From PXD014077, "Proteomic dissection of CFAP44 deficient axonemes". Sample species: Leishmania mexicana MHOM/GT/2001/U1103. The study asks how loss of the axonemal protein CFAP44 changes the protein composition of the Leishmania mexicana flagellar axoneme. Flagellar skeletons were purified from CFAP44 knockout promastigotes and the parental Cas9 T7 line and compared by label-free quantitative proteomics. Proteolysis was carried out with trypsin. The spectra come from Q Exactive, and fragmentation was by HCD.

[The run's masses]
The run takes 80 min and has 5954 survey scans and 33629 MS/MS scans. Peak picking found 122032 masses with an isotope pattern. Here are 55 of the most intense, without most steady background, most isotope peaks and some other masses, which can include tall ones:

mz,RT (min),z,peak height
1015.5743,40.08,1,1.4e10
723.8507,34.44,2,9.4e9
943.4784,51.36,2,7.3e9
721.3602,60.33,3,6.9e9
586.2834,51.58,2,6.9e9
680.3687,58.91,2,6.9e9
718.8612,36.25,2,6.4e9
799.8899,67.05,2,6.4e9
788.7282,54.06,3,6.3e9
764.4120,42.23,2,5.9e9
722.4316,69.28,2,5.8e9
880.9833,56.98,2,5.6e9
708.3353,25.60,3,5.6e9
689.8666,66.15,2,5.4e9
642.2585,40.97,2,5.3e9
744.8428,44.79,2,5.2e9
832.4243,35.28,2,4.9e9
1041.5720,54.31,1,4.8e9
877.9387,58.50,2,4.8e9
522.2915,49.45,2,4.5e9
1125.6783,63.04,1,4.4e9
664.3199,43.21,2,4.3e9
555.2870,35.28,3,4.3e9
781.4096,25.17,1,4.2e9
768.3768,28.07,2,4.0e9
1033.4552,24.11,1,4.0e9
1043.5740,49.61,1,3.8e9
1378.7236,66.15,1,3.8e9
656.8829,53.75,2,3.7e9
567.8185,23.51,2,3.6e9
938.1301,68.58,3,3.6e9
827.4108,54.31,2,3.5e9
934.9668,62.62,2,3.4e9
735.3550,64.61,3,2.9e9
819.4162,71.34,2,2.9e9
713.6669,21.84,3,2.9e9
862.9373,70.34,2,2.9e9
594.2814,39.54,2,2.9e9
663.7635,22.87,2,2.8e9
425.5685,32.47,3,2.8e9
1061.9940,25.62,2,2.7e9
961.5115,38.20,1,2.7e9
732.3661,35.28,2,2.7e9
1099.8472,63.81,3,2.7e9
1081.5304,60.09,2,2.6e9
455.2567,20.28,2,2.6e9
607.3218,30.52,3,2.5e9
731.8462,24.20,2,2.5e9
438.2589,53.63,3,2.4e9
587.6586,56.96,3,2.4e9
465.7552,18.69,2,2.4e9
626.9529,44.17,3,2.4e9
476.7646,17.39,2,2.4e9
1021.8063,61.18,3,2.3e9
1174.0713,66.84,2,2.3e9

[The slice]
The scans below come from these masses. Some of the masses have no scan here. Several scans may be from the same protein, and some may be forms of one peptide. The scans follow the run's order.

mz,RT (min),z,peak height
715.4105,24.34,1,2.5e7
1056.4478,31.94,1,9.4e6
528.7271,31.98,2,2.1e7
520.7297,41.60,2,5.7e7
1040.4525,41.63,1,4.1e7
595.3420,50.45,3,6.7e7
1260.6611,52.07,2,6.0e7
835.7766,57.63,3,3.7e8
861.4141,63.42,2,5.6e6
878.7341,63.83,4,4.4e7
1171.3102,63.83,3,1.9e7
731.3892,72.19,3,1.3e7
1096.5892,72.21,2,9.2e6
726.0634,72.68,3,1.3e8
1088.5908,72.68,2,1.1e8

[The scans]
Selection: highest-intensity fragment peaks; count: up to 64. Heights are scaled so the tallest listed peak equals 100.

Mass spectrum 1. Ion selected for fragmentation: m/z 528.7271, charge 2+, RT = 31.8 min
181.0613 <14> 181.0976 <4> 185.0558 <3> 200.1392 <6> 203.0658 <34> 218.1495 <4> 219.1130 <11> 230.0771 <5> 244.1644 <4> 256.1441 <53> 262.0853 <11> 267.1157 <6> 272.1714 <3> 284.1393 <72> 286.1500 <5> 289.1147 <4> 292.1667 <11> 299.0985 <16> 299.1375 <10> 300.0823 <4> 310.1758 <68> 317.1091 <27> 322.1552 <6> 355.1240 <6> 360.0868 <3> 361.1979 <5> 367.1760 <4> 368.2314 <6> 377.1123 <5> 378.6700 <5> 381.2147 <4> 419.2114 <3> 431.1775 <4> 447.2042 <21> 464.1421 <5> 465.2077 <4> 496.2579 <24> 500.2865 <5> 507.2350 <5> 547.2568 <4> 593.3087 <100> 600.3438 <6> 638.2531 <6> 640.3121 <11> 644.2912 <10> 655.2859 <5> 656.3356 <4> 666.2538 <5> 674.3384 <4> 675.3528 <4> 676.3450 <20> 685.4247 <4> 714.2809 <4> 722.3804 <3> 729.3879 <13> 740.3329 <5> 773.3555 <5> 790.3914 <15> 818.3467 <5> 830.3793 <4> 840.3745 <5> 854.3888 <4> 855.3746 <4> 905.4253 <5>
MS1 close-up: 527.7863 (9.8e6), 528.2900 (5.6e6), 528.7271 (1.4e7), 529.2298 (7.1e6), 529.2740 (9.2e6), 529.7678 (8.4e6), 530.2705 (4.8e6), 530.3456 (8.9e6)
Fragment annotation: 593.3087 [y4], 310.1758 [y2], 203.0658 [b2], 317.1091 [b3], 496.2579 [y3], 447.2042 [int. PWY], 676.3450 [y5-CH4SO], 299.0985 [b3-H2O], 790.3914 [y6-CH4SO], 292.1667 [y2-H2O], 464.1421 [b4], 740.3329 [y5], 377.1123 [int. DNM[+15.9949]], 289.1147 [a3], 300.0823 [b3-NH3], 431.1775 [int. M[+15.9949]PW], 854.3888 [y6], 185.0558 [b2-H2O]
Top candidate: SDNM[+15.9949]PWYK
Confidence in the match: confident, 99%
From: Elongation factor 1-alpha (LMXM_17_0080, E9ARD0)

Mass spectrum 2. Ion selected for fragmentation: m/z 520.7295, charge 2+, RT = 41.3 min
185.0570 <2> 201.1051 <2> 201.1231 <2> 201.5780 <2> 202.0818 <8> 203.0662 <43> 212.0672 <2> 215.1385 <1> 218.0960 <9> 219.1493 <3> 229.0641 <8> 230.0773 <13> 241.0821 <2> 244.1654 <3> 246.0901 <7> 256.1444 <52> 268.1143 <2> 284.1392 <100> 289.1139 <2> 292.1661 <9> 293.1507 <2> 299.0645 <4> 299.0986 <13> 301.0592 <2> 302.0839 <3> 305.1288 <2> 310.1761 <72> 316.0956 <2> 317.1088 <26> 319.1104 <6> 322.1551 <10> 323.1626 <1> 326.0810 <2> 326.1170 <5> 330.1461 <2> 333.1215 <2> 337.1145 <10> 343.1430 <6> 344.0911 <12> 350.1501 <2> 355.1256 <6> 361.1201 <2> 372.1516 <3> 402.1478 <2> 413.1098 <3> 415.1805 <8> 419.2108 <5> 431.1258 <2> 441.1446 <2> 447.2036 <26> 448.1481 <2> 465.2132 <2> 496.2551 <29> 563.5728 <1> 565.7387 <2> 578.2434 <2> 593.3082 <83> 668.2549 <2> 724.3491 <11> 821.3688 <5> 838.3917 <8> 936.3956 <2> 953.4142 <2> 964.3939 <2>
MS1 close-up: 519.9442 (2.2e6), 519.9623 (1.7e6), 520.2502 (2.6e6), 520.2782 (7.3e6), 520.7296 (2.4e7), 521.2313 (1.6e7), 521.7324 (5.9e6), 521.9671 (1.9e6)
Against scan 1, the neutral mass is about 16.00 Da lighter. Shared peaks include that scan's b2, b3, y2, y3 and y4. Moved by the same mass: that scan's b4 to 448.1481, y5 to 724.3491, y6 to 838.3917.
Fragment annotation: 284.1392 [int. PW], 593.3082 [y4], 310.1761 [y2], 256.1444 [int. PW-CO], 203.0662 [b2], 496.2551 [y3], 447.2036 [int. PWY], 317.1088 [b3], 230.0773 [int. DN], 299.0986 [b3-H2O], 724.3491 [y5], 322.1551 [int. WY-CO], 218.0960 [int. NM-CO], 292.1661 [y2-H2O], 415.1805 [int. MPW], 838.3917 [y6], 202.0818 [int. DN-CO], 246.0901 [int. NM], 343.1430 [int. NMP], 821.3688 [y6-NH3], 350.1501 [int. WY], 953.4142 [y7], 289.1139 [a3], 431.1258 [b4-NH3], 361.1201 [int. DNM], 448.1481 [b4], 578.2434 [int. MPWY], 936.3956 [y7-NH3], 293.1507 [y2-NH3], 185.0570 [b2-H2O]
Top candidate: SDNMPWYK
Confidence in the match: confident, 99%
From: Elongation factor 1-alpha (LMXM_17_0080, E9ARD0)

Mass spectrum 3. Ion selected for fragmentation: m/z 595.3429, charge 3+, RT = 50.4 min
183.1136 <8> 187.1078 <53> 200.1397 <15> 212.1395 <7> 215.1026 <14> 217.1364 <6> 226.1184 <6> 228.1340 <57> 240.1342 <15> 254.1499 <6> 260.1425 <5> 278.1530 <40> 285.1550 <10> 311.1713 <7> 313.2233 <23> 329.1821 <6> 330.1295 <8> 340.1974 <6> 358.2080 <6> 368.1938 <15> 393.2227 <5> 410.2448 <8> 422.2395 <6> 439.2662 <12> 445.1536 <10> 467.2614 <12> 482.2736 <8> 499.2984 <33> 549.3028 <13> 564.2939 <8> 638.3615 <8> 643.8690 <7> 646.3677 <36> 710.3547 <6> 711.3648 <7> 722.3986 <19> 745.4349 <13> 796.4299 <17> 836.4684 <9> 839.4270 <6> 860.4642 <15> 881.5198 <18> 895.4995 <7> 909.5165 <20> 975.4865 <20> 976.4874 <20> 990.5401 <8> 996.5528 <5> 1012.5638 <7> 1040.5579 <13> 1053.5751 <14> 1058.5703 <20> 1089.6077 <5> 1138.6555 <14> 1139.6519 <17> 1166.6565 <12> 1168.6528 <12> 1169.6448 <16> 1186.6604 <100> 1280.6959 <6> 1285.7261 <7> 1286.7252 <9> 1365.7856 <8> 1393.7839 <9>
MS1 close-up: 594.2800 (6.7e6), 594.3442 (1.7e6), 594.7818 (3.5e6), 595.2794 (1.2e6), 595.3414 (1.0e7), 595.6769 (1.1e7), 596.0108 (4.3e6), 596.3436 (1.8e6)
Fragment annotation: 1186.6604 [y11], 228.1340 [b3], 278.1530 [y2], 722.3986 [y14 2+], 1169.6448 [y11-NH3], 200.1397 [a3], 549.3028 [y5], 1168.6528 [y11-H2O], 467.2614 [y8 2+], 285.1550 [int. GGIG], 1393.7839 [b15], 1286.7252 [y12 13C], 990.5401 [y9], 1365.7856 [a15], 638.3615 [int. PVGRVE], 1285.7261 [y12], 254.1499 [int. PVG], 329.1821 [int. GIGT], 260.1425 [y2-H2O], 1089.6077 [y10]
Top candidate: IGGIGTVPVGRVETGIMK
Confidence in the match: confident, 99%
From: Elongation factor 1-alpha (LMXM_17_0080, E9ARD0)

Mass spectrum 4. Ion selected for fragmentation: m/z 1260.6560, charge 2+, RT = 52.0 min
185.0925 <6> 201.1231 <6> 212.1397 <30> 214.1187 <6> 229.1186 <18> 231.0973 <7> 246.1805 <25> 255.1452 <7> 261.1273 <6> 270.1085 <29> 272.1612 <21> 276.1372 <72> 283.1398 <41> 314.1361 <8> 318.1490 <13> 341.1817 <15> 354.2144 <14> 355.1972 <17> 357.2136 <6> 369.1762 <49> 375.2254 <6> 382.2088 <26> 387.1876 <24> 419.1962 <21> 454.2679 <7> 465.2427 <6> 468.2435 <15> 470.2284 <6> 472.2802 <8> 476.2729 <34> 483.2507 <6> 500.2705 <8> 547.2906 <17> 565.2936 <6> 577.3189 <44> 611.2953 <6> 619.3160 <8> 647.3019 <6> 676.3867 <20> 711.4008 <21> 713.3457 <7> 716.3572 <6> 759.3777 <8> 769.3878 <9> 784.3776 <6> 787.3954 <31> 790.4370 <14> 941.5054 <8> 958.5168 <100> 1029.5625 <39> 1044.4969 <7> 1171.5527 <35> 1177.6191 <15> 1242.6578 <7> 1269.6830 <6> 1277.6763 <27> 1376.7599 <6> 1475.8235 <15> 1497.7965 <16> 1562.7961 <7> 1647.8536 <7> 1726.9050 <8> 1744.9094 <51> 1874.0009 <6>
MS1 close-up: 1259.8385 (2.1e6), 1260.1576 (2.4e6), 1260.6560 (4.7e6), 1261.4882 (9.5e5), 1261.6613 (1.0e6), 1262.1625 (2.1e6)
Fragment annotation: 958.5168 [y9], 276.1372 [int. M[+15.9949]K], 1744.9094 [y17], 369.1762 [b4-H2O], 577.3189 [y5], 283.1398 [int. PAN], 1029.5625 [y10], 476.2729 [y4], 787.3954 [y15-NH3 2+], 270.1085 [int. PGD], 1277.6763 [y12], 382.2088 [int. PANV], 246.1805 [y2], 387.1876 [b4], 272.1612 [int. TGI], 711.4008 [b7-CH4SO], 419.1962 [int. TGIM[+15.9949]], 676.3867 [y6], 229.1186 [b2], 1497.7965 [b15-CH4SO], 1475.8235 [y14], 468.2435 [int. PGDVV], 790.4370 [y7], 318.1490 [int. GIM[+15.9949]], 472.2802 [a5], 500.2705 [b5], 1726.9050 [y17-H2O], 941.5054 [y9-NH3], 619.3160 [a6], 1242.6578 [b12], 1647.8536 [y16], 231.0973 [int. ET], 1044.4969 [b10], 375.2254 [y3], 647.3019 [b6], 214.1187 [int. NV], 1376.7599 [y13], 261.1273 [int. IM[+15.9949]], 201.1231 [a2], 357.2136 [y3-H2O]
Top candidate: VETGIM[+15.9949]KPGDVVTFAPANVTTEVK isolated at M+1
Confidence in the match: confident, 99%
From: Elongation factor 1-alpha (LMXM_17_0080, E9ARD0)

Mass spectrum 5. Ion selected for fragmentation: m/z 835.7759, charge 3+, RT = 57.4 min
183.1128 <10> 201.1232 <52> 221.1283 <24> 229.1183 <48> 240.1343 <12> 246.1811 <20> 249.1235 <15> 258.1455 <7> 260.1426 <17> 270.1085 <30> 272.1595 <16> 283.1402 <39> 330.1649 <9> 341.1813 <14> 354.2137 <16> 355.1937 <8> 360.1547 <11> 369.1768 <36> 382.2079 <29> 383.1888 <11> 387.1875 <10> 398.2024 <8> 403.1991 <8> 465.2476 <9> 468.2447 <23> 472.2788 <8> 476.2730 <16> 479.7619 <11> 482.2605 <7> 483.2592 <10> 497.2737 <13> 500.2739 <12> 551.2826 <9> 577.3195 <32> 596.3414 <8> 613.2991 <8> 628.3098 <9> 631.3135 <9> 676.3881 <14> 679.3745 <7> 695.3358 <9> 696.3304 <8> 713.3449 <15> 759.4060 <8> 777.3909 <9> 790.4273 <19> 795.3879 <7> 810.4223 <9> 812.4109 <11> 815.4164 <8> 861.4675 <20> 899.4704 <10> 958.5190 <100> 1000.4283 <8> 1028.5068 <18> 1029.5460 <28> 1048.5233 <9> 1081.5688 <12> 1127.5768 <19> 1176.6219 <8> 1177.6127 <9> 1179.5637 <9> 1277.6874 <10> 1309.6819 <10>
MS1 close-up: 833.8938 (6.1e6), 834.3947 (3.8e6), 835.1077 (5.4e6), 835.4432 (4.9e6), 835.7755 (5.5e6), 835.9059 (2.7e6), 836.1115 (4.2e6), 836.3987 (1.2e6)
Fragment annotation: 958.5190 [y9], 201.1232 [a2], 229.1183 [b2], 283.1402 [int. PAN], 369.1768 [b4-H2O], 577.3195 [y5], 270.1085 [int. PGD], 382.2079 [int. PANV], 221.1283 [int. TF-CO], 468.2447 [int. PGDVV], 246.1811 [y2], 861.4675 [y8], 790.4273 [y7], 1127.5768 [b11], 1028.5068 [b10], 260.1426 [int. MK], 476.2730 [y4], 272.1595 [int. TGI], 249.1235 [int. TF], 676.3881 [y6], 500.2739 [b5], 240.1343 [int. APA], 479.7619 [y9 2+], 387.1875 [b4], 1309.6819 [b13-H2O], 483.2592 [int. PANVT], 330.1649 [b3], 631.3135 [b6], 759.4060 [b7], 1176.6219 [y11], 472.2788 [a5], 398.2024 [int. KPGD], 403.1991 [int. TGIM], 613.2991 [b6-H2O], 482.2605 [b5-H2O]
Top candidate: VETGIMKPGDVVTFAPANVTTEVK isolated at M+2
Confidence in the match: confident, 99%
From: Elongation factor 1-alpha (LMXM_17_0080, E9ARD0)

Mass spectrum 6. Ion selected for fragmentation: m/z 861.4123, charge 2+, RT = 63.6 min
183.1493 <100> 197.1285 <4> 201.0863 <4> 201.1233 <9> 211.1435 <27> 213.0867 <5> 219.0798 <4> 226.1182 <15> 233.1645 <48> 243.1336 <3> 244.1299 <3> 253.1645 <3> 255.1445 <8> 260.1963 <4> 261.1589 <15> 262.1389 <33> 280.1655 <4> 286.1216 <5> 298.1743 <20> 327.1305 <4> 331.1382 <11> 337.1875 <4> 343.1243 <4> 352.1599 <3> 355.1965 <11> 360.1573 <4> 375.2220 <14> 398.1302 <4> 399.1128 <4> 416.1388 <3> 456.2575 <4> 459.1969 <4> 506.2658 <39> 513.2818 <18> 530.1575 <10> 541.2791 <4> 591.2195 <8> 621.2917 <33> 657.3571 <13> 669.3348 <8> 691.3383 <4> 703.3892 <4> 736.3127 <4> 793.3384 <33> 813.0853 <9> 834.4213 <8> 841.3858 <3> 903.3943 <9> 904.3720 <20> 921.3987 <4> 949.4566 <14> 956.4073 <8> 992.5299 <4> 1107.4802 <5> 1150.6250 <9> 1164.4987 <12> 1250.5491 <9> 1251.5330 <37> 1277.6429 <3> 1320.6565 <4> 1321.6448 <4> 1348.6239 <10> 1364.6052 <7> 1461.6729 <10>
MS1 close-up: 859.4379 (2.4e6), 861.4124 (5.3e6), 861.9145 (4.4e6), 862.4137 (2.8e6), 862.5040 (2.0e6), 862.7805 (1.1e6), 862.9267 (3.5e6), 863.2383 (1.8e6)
Fragment annotation: 183.1493 [int. IP-CO], 233.1645 [a2], 506.2658 [y4], 1251.5330 [y11], 621.2917 [y5], 262.1389 [y2], 793.3384 [y7], 211.1435 [int. IP], 298.1743 [int. PIS], 904.3720 [y8-NH3], 261.1589 [b2], 375.2220 [y3], 1164.4987 [y10], 331.1382 [int. SGW], 355.1965 [int. PISG], 1461.6729 [y13], 201.1233 [int. IS], 903.3943 [y8-H2O], 669.3348 [int. PISGWQ], 1364.6052 [y12], 1107.4802 [y9], 459.1969 [int. SGWQ], 736.3127 [y6], 541.2791 [int. PISGW], 921.3987 [y8], 280.1655 [int. PIS-H2O], 360.1573 [int. N[+0.9840]MI], 244.1299 [y2-H2O], 416.1388 [int. QGDN[+0.9840]]
Top candidate: FIPISGWQGDN[+0.9840]MIDK
Confidence in the match: confident, 99%
From: Elongation factor 1-alpha (LMXM_17_0080, E9ARD0)

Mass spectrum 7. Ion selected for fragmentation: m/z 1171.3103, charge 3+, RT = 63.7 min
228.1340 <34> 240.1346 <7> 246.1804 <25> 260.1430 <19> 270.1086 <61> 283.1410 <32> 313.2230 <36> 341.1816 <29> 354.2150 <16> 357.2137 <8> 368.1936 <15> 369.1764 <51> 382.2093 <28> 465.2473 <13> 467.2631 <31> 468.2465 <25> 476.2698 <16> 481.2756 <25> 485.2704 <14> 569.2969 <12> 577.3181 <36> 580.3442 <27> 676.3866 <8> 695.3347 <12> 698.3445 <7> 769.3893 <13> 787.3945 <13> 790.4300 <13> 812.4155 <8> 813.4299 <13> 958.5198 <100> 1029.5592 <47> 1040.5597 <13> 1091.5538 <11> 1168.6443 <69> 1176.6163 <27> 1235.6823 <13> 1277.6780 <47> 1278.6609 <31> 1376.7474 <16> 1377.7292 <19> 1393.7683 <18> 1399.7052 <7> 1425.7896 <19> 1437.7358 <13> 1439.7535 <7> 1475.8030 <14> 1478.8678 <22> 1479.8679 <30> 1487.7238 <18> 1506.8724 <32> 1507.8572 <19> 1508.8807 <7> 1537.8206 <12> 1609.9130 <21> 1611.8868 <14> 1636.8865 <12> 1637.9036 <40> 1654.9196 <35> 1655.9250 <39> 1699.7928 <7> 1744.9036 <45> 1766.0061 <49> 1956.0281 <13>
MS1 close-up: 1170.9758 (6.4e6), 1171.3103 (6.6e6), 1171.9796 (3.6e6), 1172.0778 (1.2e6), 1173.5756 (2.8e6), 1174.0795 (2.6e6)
Fragment annotation: 958.5198 [y9], 270.1086 [int. PGD], 369.1764 [int. PGDV], 1766.0061 [b18], 1029.5592 [y10], 1277.6780 [y12], 1744.9036 [y17], 1637.9036 [b17], 577.3181 [y5], 228.1340 [b3], 283.1410 [int. PAN], 1506.8724 [b16], 1479.8679 [a16 13C], 382.2093 [int. PANV], 580.3442 [b7-H2O], 1176.6163 [y11], 481.2756 [b6-H2O], 246.1804 [y2], 468.2465 [int. PGDVV], 1478.8678 [a16], 1609.9130 [a17], 260.1430 [int. MK], 1393.7683 [b15], 476.2698 [y4], 1376.7474 [y13], 1475.8030 [y14], 790.4300 [y7], 787.3945 [y15-NH3 2+], 357.2137 [y3-H2O], 676.3866 [y6], 240.1346 [int. APA]
Top candidate: IGGIGTVPVGRVETGIMKPGDVVTFAPANVTTEVK isolated at M+2
Confidence in the match: fairly confident, 90%
From: Elongation factor 1-alpha (LMXM_17_0080, E9ARD0)

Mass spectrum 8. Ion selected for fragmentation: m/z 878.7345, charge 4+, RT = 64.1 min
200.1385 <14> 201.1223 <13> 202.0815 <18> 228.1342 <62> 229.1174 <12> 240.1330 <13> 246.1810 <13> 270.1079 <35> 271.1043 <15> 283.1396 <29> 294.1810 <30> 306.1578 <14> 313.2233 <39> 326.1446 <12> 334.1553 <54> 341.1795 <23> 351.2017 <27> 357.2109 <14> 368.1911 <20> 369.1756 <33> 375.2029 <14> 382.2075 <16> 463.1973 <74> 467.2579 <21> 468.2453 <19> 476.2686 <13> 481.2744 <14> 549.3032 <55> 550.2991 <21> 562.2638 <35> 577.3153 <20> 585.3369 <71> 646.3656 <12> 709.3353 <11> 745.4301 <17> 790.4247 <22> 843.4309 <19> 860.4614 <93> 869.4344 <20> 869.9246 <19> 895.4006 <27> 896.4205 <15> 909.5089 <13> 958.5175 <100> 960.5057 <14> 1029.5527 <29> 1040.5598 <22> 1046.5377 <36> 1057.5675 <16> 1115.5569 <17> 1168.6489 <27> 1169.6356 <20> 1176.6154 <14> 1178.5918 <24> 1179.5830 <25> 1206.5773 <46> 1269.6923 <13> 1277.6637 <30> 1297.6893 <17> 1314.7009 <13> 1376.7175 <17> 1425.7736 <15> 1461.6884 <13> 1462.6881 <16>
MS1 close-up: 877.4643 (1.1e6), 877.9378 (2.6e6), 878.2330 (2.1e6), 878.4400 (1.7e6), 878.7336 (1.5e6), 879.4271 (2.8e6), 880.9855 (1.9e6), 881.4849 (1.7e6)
Fragment annotation: 958.5175 [y9], 228.1342 [b3], 270.1079 [int. PGD], 369.1756 [int. PGDV], 1277.6637 [y12], 283.1396 [int. PAN], 1029.5527 [y10], 790.4247 [y7], 577.3153 [y5], 468.2453 [int. PGDVV], 1376.7175 [y13], 382.2075 [int. PANV], 200.1385 [a3], 1176.6154 [y11], 481.2744 [b6-H2O], 357.2109 [y3-H2O], 476.2686 [y4], 240.1330 [int. APA], 246.1810 [y2]
Top candidate: IGGIGTVPVGRVETGIMKPGDVVTFAPANVTTEVK isolated at M+2
Confidence in the match: fairly confident, 90%
From: Elongation factor 1-alpha (LMXM_17_0080, E9ARD0)

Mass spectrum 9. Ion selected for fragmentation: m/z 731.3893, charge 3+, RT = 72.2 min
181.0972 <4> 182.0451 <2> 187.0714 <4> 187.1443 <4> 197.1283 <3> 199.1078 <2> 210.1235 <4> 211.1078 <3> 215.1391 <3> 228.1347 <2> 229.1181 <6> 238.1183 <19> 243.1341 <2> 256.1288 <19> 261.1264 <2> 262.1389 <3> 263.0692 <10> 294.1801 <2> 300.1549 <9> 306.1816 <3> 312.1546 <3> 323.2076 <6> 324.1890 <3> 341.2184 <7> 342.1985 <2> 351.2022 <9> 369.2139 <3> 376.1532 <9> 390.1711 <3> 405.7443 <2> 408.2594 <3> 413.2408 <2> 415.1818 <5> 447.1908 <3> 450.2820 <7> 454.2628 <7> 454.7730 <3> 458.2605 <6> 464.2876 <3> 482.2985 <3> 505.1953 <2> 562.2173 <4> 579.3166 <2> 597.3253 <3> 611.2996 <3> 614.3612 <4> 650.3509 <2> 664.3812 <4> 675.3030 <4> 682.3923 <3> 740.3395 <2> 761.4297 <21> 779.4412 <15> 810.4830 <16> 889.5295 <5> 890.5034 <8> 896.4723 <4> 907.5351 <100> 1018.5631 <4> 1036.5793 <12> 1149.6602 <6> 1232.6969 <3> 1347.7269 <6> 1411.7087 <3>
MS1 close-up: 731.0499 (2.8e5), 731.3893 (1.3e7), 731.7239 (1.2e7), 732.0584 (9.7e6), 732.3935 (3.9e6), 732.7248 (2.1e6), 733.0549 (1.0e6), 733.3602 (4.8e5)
Fragment annotation: 907.5351 [y8], 256.1288 [b3], 238.1183 [b3-H2O], 810.4830 [y7], 1036.5793 [y9], 263.0692 [int. DM[+15.9949]], 376.1532 [int. LDM[+15.9949]], 351.2022 [b4-H2O], 300.1549 [int. LDA], 890.5034 [y8-NH3], 450.2820 [int. PPVR], 341.2184 [a4], 1149.6602 [y10], 1347.7269 [y12-CH4SO], 458.2605 [y4], 229.1181 [int. LD], 415.1818 [int. DALD], 889.5295 [y8-H2O], 1018.5631 [y9-H2O], 614.3612 [y5], 664.3812 [int. PVRPVD], 181.0972 [int. PT-H2O], 187.1443 [int. TL-CO], 896.4723 [b9], 187.0714 [int. DA], 464.2876 [b5-H2O], 1232.6969 [y11-CH4SO], 369.2139 [b4], 312.1546 [int. PVD], 197.1283 [int. PV], 262.1389 [y2], 447.1908 [int. ALDM[+15.9949]], 390.1711 [int. M[+15.9949]LE], 597.3253 [b6], 482.2985 [b5], 215.1391 [int. TL], 199.1078 [int. PT], 413.2408 [int. LLDA], 294.1801 [int. PPV], 579.3166 [b6-H2O], 405.7443 [y7 2+], 228.1347 [a3], 650.3509 [b7-H2O], 261.1264 [int. M[+15.9949]L], 505.1953 [int. DM[+15.9949]LE], 243.1341 [int. LE]
Top candidate: GPTLLDALDM[+15.9949]LEPPVRPVDK
Confidence in the match: confident, 99%
From: Elongation factor 1-alpha (LMXM_17_0080, E9ARD0)

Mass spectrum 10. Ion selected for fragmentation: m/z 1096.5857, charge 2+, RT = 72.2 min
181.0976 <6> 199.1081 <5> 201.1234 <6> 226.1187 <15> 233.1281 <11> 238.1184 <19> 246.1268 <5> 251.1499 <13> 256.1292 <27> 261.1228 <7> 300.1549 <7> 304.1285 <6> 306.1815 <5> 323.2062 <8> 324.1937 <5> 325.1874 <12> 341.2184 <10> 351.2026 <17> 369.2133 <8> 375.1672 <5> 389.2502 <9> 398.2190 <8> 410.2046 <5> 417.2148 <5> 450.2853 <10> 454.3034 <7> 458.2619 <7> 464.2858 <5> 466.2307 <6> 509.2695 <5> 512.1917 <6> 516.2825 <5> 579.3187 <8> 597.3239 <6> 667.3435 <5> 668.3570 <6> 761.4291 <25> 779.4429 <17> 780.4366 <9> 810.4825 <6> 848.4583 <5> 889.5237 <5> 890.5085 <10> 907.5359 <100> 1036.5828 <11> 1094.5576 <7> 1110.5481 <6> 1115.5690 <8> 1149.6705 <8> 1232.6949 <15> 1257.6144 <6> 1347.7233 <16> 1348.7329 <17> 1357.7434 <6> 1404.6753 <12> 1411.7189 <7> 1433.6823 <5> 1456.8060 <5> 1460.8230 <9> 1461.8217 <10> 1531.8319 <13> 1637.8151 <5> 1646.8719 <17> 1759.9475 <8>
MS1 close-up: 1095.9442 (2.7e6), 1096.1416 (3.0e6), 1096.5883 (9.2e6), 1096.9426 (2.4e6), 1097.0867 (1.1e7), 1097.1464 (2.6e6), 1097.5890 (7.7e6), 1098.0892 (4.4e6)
The same neutral mass as scan 9, in a different charge state and at about the same time. Recurring here: scan 9's b3, b4, b6, y4, y7, y8, y9 and y10.
Fragment annotation: 907.5359 [y8], 256.1292 [b3], 238.1184 [b3-H2O], 1646.8719 [y15-CH4SO], 1348.7329 [y12-CH4SO 13C], 351.2026 [b4-H2O], 1347.7233 [y12-CH4SO], 1232.6949 [y11-CH4SO], 1036.5828 [y9], 341.2184 [a4], 890.5085 [y8-NH3], 450.2853 [int. PPVR], 1149.6705 [y10], 369.2133 [b4], 1759.9475 [y16-CH4SO], 579.3187 [b6-H2O], 458.2619 [y4], 300.1549 [int. LDA], 1411.7189 [y12], 597.3239 [b6], 810.4825 [y7], 668.3570 [b7], 889.5237 [y8-H2O], 464.2858 [b5-H2O]
Top candidate: GPTLLDALDM[+15.9949]LEPPVRPVDK
Confidence in the match: confident, 99%
From: Elongation factor 1-alpha (LMXM_17_0080, E9ARD0)

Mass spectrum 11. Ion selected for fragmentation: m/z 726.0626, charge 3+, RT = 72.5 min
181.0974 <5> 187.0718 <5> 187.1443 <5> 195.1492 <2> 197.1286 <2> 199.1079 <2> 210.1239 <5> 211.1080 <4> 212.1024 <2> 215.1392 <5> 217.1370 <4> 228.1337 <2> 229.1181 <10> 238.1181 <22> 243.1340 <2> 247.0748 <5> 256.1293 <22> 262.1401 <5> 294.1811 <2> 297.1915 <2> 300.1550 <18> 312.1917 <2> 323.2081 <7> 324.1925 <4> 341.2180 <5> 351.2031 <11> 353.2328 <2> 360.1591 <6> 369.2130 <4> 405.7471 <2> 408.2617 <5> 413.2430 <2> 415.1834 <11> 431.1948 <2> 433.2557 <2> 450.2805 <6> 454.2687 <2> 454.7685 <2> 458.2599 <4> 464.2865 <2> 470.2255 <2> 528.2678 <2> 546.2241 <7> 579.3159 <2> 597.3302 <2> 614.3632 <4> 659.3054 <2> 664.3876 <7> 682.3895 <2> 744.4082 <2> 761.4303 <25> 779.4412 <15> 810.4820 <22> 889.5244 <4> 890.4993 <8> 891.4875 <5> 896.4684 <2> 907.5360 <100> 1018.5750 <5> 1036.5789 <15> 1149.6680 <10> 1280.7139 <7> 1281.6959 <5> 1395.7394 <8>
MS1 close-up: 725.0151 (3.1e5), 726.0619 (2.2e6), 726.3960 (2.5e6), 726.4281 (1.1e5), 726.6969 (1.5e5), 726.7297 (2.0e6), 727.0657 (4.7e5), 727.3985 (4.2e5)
Compared with scan 9, this peptide measures about 15.98 Da lighter. The peaks in common include that scan's y2, y4, y5, y7, y7 2+, y8, y9 and y10.
Fragment annotation: 907.5360 [y8], 256.1293 [b3], 238.1181 [b3-H2O], 810.4820 [y7], 300.1550 [int. LDA], 1036.5789 [y9], 415.1834 [int. DALD], 351.2031 [b4-H2O], 229.1181 [int. LD], 1149.6680 [y10], 890.4993 [y8-NH3], 1395.7394 [y12], 1280.7139 [y11], 450.2805 [int. PPVR], 360.1591 [int. LDM], 247.0748 [int. DM], 1018.5750 [y9-H2O], 187.0718 [int. DA], 187.1443 [int. TL-CO], 341.2180 [a4], 181.0974 [int. PT-H2O], 215.1392 [int. TL], 262.1401 [y2], 889.5244 [y8-H2O], 458.2599 [y4], 614.3632 [y5], 369.2130 [b4], 199.1079 [int. PT], 597.3302 [b6], 896.4684 [b9], 431.1948 [int. ALDM], 464.2865 [b5-H2O], 228.1337 [a3], 454.7685 [y8 2+ 13C], 197.1286 [int. PV], 243.1340 [int. LE], 294.1811 [int. PPV], 454.2687 [y8 2+], 353.2328 [int. PVR], 405.7471 [y7 2+], 413.2430 [int. LLDA], 312.1917 [int. PTL], 579.3159 [b6-H2O]
Top candidate: GPTLLDALDMLEPPVRPVDK
Confidence in the match: confident, 99%
From: Elongation factor 1-alpha (LMXM_17_0080, E9ARD0)

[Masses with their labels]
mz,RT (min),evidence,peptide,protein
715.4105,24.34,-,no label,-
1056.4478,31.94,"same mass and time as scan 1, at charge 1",SDNM[+15.9949]PWYK,Elongation factor 1-alpha (E9ARD0)
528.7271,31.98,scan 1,SDNM[+15.9949]PWYK,Elongation factor 1-alpha (E9ARD0)
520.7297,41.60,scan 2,SDNMPWYK,Elongation factor 1-alpha (E9ARD0)
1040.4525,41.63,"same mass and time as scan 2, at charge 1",SDNMPWYK,Elongation factor 1-alpha (E9ARD0)
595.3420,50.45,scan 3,IGGIGTVPVGRVETGIMK,Elongation factor 1-alpha (E9ARD0)
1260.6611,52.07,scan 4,VETGIM[+15.9949]KPGDVVTFAPANVTTEVK isolated at M+1,Elongation factor 1-alpha (E9ARD0)
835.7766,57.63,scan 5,VETGIMKPGDVVTFAPANVTTEVK isolated at M+2,Elongation factor 1-alpha (E9ARD0)
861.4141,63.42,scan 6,FIPISGWQGDN[+0.9840]MIDK,Elongation factor 1-alpha (E9ARD0)
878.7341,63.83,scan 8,IGGIGTVPVGRVETGIMKPGDVVTFAPANVTTEVK isolated at M+2,Elongation factor 1-alpha (E9ARD0)
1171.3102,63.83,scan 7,IGGIGTVPVGRVETGIMKPGDVVTFAPANVTTEVK isolated at M+2,Elongation factor 1-alpha (E9ARD0)
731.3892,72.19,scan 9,GPTLLDALDM[+15.9949]LEPPVRPVDK,Elongation factor 1-alpha (E9ARD0)
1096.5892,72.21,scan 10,GPTLLDALDM[+15.9949]LEPPVRPVDK,Elongation factor 1-alpha (E9ARD0)
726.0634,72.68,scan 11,GPTLLDALDMLEPPVRPVDK,Elongation factor 1-alpha (E9ARD0)
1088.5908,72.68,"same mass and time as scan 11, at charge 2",GPTLLDALDMLEPPVRPVDK,Elongation factor 1-alpha (E9ARD0)

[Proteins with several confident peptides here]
- Scans 1, 2, 3, 4, 5, 6, 7, 8, 9, 10 and 11: 6 peptides of Elongation factor 1-alpha (LMXM_17_0080, E9ARD0). These scans cover residues 190-232 and 244-278 of its 449 residues.